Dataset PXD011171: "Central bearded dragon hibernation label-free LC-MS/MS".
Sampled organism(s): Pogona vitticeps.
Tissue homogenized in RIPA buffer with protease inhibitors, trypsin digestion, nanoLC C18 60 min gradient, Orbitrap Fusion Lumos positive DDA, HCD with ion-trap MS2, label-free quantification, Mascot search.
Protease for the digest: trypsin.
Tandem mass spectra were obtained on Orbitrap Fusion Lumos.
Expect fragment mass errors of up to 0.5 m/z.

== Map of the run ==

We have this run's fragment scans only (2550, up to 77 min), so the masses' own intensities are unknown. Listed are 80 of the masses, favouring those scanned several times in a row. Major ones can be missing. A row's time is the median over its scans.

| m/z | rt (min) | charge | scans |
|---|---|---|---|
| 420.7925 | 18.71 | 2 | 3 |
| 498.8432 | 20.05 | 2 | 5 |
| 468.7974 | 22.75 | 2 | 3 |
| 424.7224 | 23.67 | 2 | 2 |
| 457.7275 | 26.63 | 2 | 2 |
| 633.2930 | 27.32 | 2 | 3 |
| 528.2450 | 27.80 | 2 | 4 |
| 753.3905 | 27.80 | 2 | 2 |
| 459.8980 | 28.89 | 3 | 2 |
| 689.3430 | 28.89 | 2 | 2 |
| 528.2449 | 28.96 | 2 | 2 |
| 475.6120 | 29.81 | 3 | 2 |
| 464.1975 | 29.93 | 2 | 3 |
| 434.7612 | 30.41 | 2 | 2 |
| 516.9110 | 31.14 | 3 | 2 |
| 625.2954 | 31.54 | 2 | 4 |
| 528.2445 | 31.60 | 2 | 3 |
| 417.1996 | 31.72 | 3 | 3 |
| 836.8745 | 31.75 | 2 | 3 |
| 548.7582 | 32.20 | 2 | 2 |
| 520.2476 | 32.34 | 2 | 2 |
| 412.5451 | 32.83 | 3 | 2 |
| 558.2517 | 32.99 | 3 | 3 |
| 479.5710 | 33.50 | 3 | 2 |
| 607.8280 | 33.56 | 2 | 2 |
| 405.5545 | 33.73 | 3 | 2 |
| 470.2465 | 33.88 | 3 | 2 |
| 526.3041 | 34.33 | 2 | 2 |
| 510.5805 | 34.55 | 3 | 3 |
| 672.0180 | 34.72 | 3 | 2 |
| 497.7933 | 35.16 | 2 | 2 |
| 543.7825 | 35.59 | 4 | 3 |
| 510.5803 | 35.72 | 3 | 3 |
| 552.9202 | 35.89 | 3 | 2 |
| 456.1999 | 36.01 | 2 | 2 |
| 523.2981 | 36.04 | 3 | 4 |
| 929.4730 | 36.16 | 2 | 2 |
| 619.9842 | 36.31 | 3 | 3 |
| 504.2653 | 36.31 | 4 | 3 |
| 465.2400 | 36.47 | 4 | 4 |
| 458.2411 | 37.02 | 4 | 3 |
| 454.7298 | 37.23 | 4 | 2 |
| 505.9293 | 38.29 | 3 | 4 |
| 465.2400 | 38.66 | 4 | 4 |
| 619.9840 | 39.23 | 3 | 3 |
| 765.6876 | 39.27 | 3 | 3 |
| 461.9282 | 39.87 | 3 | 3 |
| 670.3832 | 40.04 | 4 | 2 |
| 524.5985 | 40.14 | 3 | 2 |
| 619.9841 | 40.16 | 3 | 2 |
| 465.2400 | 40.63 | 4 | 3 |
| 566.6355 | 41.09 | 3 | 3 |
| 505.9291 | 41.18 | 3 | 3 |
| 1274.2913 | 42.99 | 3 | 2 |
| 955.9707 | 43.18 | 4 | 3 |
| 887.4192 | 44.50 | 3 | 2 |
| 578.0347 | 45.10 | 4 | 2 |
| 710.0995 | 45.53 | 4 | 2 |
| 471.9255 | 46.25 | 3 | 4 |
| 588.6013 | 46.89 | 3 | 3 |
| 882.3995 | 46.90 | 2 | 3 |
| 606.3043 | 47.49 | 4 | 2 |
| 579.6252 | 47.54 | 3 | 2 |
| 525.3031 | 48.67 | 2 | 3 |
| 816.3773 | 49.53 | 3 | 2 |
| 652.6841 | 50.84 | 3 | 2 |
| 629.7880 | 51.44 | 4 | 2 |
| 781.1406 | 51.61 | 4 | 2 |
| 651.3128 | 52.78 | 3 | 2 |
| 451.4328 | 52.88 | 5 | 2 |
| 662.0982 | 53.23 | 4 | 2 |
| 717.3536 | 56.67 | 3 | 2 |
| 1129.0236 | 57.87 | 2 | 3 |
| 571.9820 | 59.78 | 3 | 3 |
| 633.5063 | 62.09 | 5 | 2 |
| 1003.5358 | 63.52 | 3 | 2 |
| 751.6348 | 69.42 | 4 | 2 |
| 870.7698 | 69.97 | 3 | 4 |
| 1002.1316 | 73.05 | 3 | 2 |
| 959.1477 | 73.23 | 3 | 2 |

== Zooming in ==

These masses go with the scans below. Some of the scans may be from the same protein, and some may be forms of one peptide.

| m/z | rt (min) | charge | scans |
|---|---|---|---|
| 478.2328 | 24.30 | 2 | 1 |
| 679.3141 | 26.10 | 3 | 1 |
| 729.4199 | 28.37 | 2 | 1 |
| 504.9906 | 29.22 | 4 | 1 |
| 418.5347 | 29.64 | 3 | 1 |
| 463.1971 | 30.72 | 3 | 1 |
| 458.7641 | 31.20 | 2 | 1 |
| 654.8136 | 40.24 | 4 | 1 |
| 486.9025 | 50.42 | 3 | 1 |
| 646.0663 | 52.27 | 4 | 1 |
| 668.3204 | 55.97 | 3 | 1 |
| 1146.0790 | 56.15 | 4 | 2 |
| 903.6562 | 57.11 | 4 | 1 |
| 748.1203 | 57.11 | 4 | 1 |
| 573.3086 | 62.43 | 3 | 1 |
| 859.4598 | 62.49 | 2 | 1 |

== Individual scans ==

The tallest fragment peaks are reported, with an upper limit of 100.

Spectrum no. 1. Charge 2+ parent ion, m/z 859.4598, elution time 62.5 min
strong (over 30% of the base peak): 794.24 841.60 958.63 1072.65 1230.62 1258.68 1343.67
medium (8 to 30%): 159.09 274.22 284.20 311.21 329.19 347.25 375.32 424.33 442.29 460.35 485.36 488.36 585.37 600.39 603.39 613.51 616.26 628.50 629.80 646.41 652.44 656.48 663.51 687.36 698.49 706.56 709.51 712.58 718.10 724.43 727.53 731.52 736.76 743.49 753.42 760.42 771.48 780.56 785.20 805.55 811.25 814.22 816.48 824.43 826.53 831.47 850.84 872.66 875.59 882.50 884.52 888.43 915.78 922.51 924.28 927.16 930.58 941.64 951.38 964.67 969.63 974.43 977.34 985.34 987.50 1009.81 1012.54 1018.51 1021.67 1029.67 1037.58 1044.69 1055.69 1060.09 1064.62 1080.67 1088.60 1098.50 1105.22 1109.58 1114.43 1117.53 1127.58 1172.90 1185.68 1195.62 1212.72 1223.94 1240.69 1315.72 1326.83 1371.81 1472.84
Best candidate: SASTLWNVQKDLKDL
Confidence in the match: 99%
Marked peaks: b4-H2O = 329.19, b4 = 347.25, y3 = 375.32, b5-H2O = 442.29, b5 = 460.35, y4 = 488.36, y5-H2O = 585.37, y5 = 603.39, b6 = 646.41, y6 = 731.52, b7 = 760.42, y13²⁺ = 780.56, b14²⁺ = 794.24, y8 = 958.63, b9 = 987.50, y9 = 1072.65, b11-H2O = 1212.72, b11 = 1230.62, y10-H2O = 1240.69, y10 = 1258.68, b12 = 1343.67, y11 = 1371.81, y12 = 1472.84

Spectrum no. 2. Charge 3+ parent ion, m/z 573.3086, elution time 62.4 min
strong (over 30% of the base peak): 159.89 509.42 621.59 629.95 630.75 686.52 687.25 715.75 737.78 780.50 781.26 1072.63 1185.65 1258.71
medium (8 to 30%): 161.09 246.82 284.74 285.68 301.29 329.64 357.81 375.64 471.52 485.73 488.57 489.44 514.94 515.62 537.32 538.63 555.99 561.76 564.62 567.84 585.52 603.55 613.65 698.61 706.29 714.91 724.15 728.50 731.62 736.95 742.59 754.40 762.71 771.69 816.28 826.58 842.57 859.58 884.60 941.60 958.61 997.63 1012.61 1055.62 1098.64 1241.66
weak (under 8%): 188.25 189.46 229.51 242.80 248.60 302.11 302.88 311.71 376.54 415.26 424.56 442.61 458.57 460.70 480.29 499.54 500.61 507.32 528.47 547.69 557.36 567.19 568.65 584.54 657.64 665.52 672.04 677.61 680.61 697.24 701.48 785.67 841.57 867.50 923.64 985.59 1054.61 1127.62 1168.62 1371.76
Same neutral mass as scan 1, in a different charge state and at about the same time. Shared peaks include that scan's y5, y6, y8, y9, y10, y11 and y13²⁺.
Best candidate: SASTLWNVQKDLKDL
Confidence in the match: 99%
Marked peaks: y3²⁺ = 188.25, y5 = 603.55, y10²⁺ = 629.95, y11²⁺ = 686.52, y6 = 731.62, y13-H2O²⁺ = 771.69, y13²⁺ = 780.50, y14²⁺ = 816.28, y7 or b8 = 859.58, y8-NH3 = 941.60, y8 = 958.61, y9-NH3 = 1055.62, y9 = 1072.63, b10-NH3 = 1098.64, y10 = 1258.71, y11 = 1371.76

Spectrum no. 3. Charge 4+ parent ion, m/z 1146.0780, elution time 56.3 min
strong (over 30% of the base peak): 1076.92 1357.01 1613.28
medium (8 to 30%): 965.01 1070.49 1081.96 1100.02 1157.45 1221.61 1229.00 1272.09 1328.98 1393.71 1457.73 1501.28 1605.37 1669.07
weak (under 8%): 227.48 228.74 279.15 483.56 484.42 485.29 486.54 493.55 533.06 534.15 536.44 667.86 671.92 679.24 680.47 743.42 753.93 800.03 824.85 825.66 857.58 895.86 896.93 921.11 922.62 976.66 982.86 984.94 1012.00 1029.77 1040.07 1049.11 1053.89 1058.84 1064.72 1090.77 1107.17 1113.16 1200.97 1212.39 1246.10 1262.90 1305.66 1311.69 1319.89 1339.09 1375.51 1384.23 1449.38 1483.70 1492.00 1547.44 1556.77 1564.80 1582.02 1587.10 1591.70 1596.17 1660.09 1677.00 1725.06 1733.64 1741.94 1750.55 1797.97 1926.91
Best candidate: unidentified

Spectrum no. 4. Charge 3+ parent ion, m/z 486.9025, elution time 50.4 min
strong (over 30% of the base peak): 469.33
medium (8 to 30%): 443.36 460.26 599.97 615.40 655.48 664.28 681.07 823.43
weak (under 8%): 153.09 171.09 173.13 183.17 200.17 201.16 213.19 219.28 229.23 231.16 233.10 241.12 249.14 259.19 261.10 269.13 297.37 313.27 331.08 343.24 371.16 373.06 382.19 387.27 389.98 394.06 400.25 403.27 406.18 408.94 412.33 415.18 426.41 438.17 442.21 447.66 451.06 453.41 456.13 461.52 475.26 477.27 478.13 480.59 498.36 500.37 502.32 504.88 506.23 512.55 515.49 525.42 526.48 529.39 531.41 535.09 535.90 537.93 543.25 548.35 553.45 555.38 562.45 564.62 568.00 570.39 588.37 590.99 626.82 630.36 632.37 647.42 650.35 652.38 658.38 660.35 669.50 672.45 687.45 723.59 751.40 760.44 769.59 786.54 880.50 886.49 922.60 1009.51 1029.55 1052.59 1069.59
Best candidate: MEEFVYEKLDR
Confidence in the match: 99%
Marked peaks: a2 = 233.10, b2 = 261.10, y3 = 403.27, y10³⁺ = 443.36, y4 = 531.41, y9²⁺ = 599.97, y10-H2O²⁺ = 655.48, y5 = 660.35, y10²⁺ = 664.28, y6 = 823.43, y7 = 922.60, y8 = 1069.59

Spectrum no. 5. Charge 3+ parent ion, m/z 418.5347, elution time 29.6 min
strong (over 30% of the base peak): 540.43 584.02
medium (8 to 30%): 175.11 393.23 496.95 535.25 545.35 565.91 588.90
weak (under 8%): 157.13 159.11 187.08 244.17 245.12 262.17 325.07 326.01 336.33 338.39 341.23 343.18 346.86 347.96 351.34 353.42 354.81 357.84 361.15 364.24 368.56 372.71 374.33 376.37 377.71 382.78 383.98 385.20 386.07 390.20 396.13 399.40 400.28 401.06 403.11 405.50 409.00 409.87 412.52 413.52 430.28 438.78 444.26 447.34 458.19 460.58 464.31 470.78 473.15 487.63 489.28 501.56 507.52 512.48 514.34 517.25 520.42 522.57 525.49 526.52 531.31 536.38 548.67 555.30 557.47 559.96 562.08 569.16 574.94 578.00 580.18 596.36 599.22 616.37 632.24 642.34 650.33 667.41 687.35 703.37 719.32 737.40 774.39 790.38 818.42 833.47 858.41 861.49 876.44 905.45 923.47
Best candidate: SSSVRSDAAMSR
Confidence in the match: 99%
Marked peaks: y1 or b2 = 175.11, b4-H2O = 343.18, y3 = 393.23, y4 = 464.31, y9²⁺ or b10²⁺ = 496.95, y5 = 535.25, y5 isotope = 536.38, y10²⁺ or b11²⁺ = 540.43, y11²⁺ = 584.02, b7 = 719.32, y7 = 737.40, b8 = 790.38, y8-NH3 = 876.44

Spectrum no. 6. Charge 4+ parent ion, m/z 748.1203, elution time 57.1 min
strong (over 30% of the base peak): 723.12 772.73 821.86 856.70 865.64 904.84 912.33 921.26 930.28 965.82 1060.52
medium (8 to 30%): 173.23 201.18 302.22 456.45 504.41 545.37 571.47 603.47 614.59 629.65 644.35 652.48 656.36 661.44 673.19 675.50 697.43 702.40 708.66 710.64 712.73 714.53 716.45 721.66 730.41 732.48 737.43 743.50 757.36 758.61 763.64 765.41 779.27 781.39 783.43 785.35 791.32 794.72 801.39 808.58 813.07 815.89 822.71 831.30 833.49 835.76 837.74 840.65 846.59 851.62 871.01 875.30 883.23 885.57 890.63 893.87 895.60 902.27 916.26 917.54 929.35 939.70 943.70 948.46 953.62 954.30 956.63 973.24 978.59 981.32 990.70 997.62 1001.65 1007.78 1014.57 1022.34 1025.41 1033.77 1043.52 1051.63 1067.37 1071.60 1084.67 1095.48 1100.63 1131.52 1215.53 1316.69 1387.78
Best candidate: TVTIKTIETRDGEVVSEAMQQQHEM[Oxidation]L
Confidence in the match: 98%
Marked peaks: a2 = 173.23, b2 = 201.18, b3 = 302.22, y4 = 545.37, b6 = 644.35, y5 = 673.19, b13²⁺ = 723.12, b14²⁺ = 772.73, y6 = 801.39, b15²⁺ = 821.86, b16-H2O²⁺ = 856.70, b16²⁺ = 865.64, b24³⁺ = 904.84, y7-NH3 = 912.33, b17-H2O²⁺ = 921.26, y7 = 929.35, b17²⁺ = 930.28, b18²⁺ = 965.82, y8 = 1060.52, y9 = 1131.52

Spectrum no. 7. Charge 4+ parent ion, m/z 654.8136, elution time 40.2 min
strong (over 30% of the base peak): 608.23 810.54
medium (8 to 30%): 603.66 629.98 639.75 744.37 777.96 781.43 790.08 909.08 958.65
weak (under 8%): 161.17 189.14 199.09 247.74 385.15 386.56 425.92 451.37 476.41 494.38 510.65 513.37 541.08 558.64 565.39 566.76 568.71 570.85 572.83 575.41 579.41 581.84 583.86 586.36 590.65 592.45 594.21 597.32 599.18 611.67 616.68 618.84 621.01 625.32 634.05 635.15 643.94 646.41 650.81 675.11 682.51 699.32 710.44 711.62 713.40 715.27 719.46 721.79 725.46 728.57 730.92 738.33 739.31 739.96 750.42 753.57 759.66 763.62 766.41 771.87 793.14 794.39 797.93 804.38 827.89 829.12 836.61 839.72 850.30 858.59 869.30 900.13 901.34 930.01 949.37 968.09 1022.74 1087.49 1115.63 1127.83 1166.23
Best candidate: TSPTGEKVTHTGQVYEEYDYRR
Confidence in the match: 99%
Marked peaks: a2 = 161.17, b2 = 189.14, y3²⁺ = 247.74, y8²⁺ = 597.32, y15³⁺ = 639.75, y11²⁺ = 739.31, y18³⁺ = 744.37, y19³⁺ = 777.96, y12²⁺ = 790.08, y20³⁺ = 810.54, y14²⁺ = 909.08, y15²⁺ = 958.65, y16²⁺ = 1022.74, y18²⁺ = 1115.63

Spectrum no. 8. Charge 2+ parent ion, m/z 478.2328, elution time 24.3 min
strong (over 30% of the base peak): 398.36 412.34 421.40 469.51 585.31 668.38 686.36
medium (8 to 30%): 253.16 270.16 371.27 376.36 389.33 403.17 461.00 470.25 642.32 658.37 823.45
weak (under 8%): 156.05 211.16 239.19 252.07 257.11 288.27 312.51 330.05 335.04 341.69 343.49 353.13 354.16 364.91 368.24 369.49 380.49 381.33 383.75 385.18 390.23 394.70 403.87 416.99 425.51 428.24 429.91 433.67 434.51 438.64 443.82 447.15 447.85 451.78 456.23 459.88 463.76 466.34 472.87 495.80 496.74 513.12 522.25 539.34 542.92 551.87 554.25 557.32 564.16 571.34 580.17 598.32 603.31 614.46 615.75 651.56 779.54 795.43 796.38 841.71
Best candidate: LRDAETHN
Confidence in the match: 99%
Marked peaks: b2-NH3 = 253.16, y2 or b2 = 270.16, y3 = 371.27, b3 = 385.18, b7-H2O²⁺ = 403.17, b7²⁺ = 412.34, b4 = 456.23, parent-H2O²⁺ = 469.51, a5 = 557.32, y5 = 571.34, b5 = 585.31, a6 = 658.37, b6-H2O = 668.38, y6 or b6 = 686.36, a7 = 795.43, b7 = 823.45

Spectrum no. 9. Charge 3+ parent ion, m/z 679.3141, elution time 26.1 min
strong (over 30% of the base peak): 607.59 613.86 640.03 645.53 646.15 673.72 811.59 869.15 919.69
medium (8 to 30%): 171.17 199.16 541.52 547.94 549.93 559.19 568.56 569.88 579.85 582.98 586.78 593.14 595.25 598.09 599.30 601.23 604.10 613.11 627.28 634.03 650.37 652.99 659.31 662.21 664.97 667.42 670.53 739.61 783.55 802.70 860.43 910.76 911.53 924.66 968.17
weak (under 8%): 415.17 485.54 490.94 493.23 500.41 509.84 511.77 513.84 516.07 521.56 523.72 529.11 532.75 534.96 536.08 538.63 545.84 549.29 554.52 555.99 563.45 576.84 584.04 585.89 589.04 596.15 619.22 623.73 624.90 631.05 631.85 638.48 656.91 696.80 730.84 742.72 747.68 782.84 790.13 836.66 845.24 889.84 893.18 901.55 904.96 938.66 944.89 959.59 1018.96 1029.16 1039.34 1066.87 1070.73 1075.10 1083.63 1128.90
Best candidate: TPTDGSNHESNSHINRNR
Confidence in the match: 99%
Marked peaks: a2 = 171.17, b2 = 199.16, b4 = 415.17, b10²⁺ = 513.84, y9²⁺ = 549.29, b6 or y4 = 559.19, y15³⁺ = 579.85, y10²⁺ = 613.86, y12²⁺ or b14²⁺ = 739.61, y13²⁺ = 782.84, y14²⁺ = 811.59, y15²⁺ = 869.15, y16²⁺ = 919.69, y17²⁺ = 968.17

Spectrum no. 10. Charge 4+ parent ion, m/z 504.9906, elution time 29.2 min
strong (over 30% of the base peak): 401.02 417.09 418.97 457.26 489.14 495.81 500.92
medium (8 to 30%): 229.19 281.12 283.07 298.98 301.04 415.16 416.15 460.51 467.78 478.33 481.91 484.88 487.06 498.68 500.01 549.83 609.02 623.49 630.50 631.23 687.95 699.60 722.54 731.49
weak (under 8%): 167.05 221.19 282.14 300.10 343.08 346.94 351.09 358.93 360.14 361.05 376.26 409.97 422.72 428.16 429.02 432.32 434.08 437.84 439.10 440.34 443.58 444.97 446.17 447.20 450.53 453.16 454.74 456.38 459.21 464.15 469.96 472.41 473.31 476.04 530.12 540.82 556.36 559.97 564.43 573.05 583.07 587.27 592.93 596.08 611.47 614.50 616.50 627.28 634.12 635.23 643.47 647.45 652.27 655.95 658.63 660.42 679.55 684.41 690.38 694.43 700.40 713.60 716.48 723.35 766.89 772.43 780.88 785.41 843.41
Best candidate: KGDENRPDGEM[Oxidation]ESVPKGR
Confidence in the match: 99%
Marked peaks: y4²⁺ = 229.19, b3-H2O = 283.07, b3 = 301.04, y3 = 360.14, b11³⁺ = 416.15, y4 = 457.26, y8²⁺ = 460.51, b10²⁺ = 549.83, y5 = 556.36, b11²⁺ = 623.49, y17³⁺ = 630.50, y6 = 643.47, b12²⁺ = 687.95, b13-H2O²⁺ = 722.54, b13²⁺ = 731.49

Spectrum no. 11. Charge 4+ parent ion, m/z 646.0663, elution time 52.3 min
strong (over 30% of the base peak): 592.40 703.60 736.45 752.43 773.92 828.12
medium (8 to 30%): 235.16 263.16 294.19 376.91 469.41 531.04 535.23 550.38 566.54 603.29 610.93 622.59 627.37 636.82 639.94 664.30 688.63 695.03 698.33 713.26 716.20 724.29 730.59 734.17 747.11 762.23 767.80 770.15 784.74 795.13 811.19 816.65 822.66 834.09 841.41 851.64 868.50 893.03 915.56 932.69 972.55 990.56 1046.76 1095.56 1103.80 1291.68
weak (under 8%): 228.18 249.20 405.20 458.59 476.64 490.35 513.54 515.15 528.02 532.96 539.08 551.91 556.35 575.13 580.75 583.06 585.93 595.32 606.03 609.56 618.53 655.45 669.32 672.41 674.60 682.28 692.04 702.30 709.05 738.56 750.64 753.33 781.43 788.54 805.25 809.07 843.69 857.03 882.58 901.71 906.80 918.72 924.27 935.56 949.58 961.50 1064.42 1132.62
Best candidate: VYINLDKDTKTGTC[Carbamidomethyl]GYC[Carbamidomethyl]GLQFK
Confidence in the match: 99%
Marked peaks: a2 = 235.16, b2 = 263.16, y2 = 294.19, y6²⁺ = 376.91, b4 = 490.35, y4 or y14-H2O³⁺ = 535.23, y5 = 592.40, b5 = 603.29, b16³⁺ = 610.93, b17³⁺ = 664.30, y18³⁺ = 698.33, y19³⁺ = 736.45, y6 = 752.43, y6 isotope = 753.33, y20³⁺ = 773.92, y14²⁺ = 811.19, y21³⁺ = 828.12, b15²⁺ = 834.09, y15²⁺ = 868.50, y7 or b16²⁺ = 915.56, y16²⁺ = 932.69, b8 = 961.50, y8 = 972.55, y18²⁺ = 1046.76, y19²⁺ = 1103.80, y9 = 1132.62, b11 = 1291.68

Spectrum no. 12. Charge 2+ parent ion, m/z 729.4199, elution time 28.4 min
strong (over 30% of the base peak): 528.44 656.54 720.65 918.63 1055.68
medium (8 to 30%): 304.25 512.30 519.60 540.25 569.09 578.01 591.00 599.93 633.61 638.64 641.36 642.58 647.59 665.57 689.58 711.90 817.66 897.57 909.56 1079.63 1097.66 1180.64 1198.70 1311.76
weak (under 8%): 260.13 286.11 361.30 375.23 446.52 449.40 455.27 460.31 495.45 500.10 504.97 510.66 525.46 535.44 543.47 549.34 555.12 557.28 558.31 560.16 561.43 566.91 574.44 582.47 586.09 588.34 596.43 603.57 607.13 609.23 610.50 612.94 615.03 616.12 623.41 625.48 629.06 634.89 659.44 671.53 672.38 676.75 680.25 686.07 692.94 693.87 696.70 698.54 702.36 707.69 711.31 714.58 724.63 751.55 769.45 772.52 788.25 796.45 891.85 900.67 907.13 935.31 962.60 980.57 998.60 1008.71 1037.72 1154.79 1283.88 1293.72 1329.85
Best candidate: SSEVHTKKTVTIK
Confidence in the match: 99%
Marked peaks: b3-H2O = 286.11, b3 = 304.25, y3 = 361.30, a4 = 375.23, y4 = 460.31, a5 = 512.30, y9-H2O²⁺ = 519.60, y9²⁺ = 528.44, b5 = 540.25, y5-H2O = 543.47, y5 = 561.43, y10-H2O²⁺ = 569.09, y10²⁺ = 578.01, b11²⁺ = 599.93, b6-H2O = 623.41, y11-H2O²⁺ = 633.61, b6 = 641.36, y11²⁺ = 642.58, b12²⁺ = 656.54, y6-H2O = 671.53, y6-H2O isotope = 672.38, y6 = 689.58, parent-H2O²⁺ = 720.65, b7 = 769.45, y7 = 817.66, b8 = 897.57, y8-H2O = 900.67, y8 = 918.63, b9-H2O = 980.57, b9 = 998.60, y9-H2O = 1037.72, y9 = 1055.68, b10-H2O = 1079.63, b10 = 1097.66, y10 = 1154.79, b11-H2O = 1180.64, b11 = 1198.70, b12-H2O = 1293.72, b12 = 1311.76

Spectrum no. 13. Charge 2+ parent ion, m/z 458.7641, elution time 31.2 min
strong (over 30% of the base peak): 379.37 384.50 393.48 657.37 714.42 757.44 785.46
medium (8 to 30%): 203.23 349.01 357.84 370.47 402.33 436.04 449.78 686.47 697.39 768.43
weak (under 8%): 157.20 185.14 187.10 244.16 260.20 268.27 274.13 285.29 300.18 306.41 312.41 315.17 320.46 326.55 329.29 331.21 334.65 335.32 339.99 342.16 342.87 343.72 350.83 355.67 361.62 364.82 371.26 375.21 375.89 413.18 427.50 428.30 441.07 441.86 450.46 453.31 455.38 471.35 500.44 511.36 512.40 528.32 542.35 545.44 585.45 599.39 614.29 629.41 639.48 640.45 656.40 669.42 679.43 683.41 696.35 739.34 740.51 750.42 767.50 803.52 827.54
Best candidate: KRVSGEGAL
Confidence in the match: 99%
Marked peaks: y2 = 203.23, y3 = 260.20, b2 = 285.29, b7²⁺ = 357.84, b8²⁺ = 393.48, parent-H2O²⁺ = 449.78, b4-H2O = 453.31, b4 = 471.35, b5 = 528.32, a6 = 629.41, b6-NH3 = 640.45, b6 = 657.37, a7 = 686.47, b7-H2O = 696.35, b7-NH3 = 697.39, b7 = 714.42, b8-H2O = 767.50, b8-NH3 = 768.43, b8 = 785.46

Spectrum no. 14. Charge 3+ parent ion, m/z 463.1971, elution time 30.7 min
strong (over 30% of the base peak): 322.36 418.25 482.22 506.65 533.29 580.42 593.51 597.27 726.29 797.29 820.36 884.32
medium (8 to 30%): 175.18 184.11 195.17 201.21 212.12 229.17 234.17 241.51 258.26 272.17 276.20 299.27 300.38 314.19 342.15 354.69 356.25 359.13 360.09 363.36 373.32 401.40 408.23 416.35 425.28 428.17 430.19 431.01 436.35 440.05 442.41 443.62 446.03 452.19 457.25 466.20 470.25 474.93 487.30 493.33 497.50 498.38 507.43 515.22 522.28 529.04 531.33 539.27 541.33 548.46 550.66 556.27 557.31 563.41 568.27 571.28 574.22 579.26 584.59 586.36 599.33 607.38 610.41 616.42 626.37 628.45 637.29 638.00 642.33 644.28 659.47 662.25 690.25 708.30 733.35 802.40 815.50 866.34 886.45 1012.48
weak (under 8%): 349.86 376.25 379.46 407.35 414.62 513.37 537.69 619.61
Best candidate: not identified

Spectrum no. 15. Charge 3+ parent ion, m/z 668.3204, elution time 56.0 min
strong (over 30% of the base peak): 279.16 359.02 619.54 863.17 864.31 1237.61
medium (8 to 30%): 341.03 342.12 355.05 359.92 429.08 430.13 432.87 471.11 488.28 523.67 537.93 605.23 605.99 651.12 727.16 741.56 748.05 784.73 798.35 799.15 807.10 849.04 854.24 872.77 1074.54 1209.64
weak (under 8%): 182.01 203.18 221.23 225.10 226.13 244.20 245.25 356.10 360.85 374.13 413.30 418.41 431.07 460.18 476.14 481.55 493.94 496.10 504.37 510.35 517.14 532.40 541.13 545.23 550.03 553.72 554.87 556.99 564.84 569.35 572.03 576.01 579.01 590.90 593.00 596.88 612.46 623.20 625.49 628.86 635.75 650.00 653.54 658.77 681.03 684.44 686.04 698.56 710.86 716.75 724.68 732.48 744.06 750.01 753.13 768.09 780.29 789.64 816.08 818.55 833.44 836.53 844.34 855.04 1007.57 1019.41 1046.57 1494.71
Best candidate: MVPRDAGHPLYPFNEPY
Confidence in the match: 99%
Marked peaks: y1 = 182.01, a2 = 203.18, y2 = 279.16, b10³⁺ = 359.02, b8²⁺ = 432.87, b10²⁺ = 537.93, b11²⁺ = 619.54, b13²⁺ = 741.56, b14²⁺ = 798.35, b15-H2O²⁺ or b15-NH3²⁺ = 854.24, b15²⁺ = 863.17, b10 = 1074.54, a11 = 1209.64, b11 = 1237.61

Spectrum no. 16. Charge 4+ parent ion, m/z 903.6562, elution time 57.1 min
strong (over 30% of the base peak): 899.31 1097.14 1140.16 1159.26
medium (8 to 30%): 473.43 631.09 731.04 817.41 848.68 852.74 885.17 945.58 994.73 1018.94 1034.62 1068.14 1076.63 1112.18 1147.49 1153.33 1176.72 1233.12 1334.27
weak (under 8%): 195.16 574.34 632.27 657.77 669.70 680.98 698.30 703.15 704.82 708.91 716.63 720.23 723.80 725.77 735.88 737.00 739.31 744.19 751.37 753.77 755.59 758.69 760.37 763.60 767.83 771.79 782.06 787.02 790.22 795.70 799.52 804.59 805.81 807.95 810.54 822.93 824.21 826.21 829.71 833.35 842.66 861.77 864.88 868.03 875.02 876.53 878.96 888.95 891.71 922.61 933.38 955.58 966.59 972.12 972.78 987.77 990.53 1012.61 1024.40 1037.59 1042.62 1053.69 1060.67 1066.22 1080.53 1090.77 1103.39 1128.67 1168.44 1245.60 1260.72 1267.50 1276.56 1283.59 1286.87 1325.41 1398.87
Best candidate: not identified

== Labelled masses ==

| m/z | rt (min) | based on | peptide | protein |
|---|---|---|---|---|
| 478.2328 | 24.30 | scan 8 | LRDAETHN | hexokinase (A0A6J0UWE8) |
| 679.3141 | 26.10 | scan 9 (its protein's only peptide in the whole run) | TPTDGSNHESNSHINRNR | ETNPPL (rests on one peptide) |
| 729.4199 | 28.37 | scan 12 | SSEVHTKKTVTIK | DES |
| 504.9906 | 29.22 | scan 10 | KGDENRPDGEM[Oxidation]ESVPKGR | EIF4B |
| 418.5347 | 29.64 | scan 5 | SSSVRSDAAMSR | JPH1 |
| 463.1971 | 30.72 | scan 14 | unlabelled | - |
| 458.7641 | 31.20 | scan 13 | KRVSGEGAL | ATP-dependent 6-phosphofructokinase (A0ABM5FPD7) |
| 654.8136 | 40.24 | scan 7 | TSPTGEKVTHTGQVYEEYDYRR | NDUFS6 |
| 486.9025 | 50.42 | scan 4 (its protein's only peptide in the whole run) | MEEFVYEKLDR | SH3GLB1 (rests on one peptide) |
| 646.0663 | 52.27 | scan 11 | VYINLDKDTKTGTC[Carbamidomethyl]GYC[Carbamidomethyl]GLQFK | NDUFS6 |
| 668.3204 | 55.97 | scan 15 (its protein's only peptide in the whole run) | MVPRDAGHPLYPFNEPY | AKR1A1 (rests on one peptide) |
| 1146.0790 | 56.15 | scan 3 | unlabelled | - |
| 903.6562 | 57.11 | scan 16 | unlabelled | - |
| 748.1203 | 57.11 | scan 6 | TVTIKTIETRDGEVVSEAMQQQHEM[Oxidation]L | DES |
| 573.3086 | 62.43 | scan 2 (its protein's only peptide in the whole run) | SASTLWNVQKDLKDL | LDHB (rests on one peptide) |
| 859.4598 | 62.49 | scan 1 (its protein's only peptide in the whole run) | SASTLWNVQKDLKDL | LDHB (rests on one peptide) |

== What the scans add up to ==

- Scans 6 and 12: 2 peptides of Desmin (DES, A0A6J0THG0). These scans cover residues 429-462 of its 462 residues.
- Scans 7 and 11: 2 peptides of NADH dehydrogenase [ubiquinone] iron-sulfur protein 6, mitochondrial (NDUFS6, A0A6J0TWA4). These scans cover residues 40-61 and 107-128 of its 133 residues.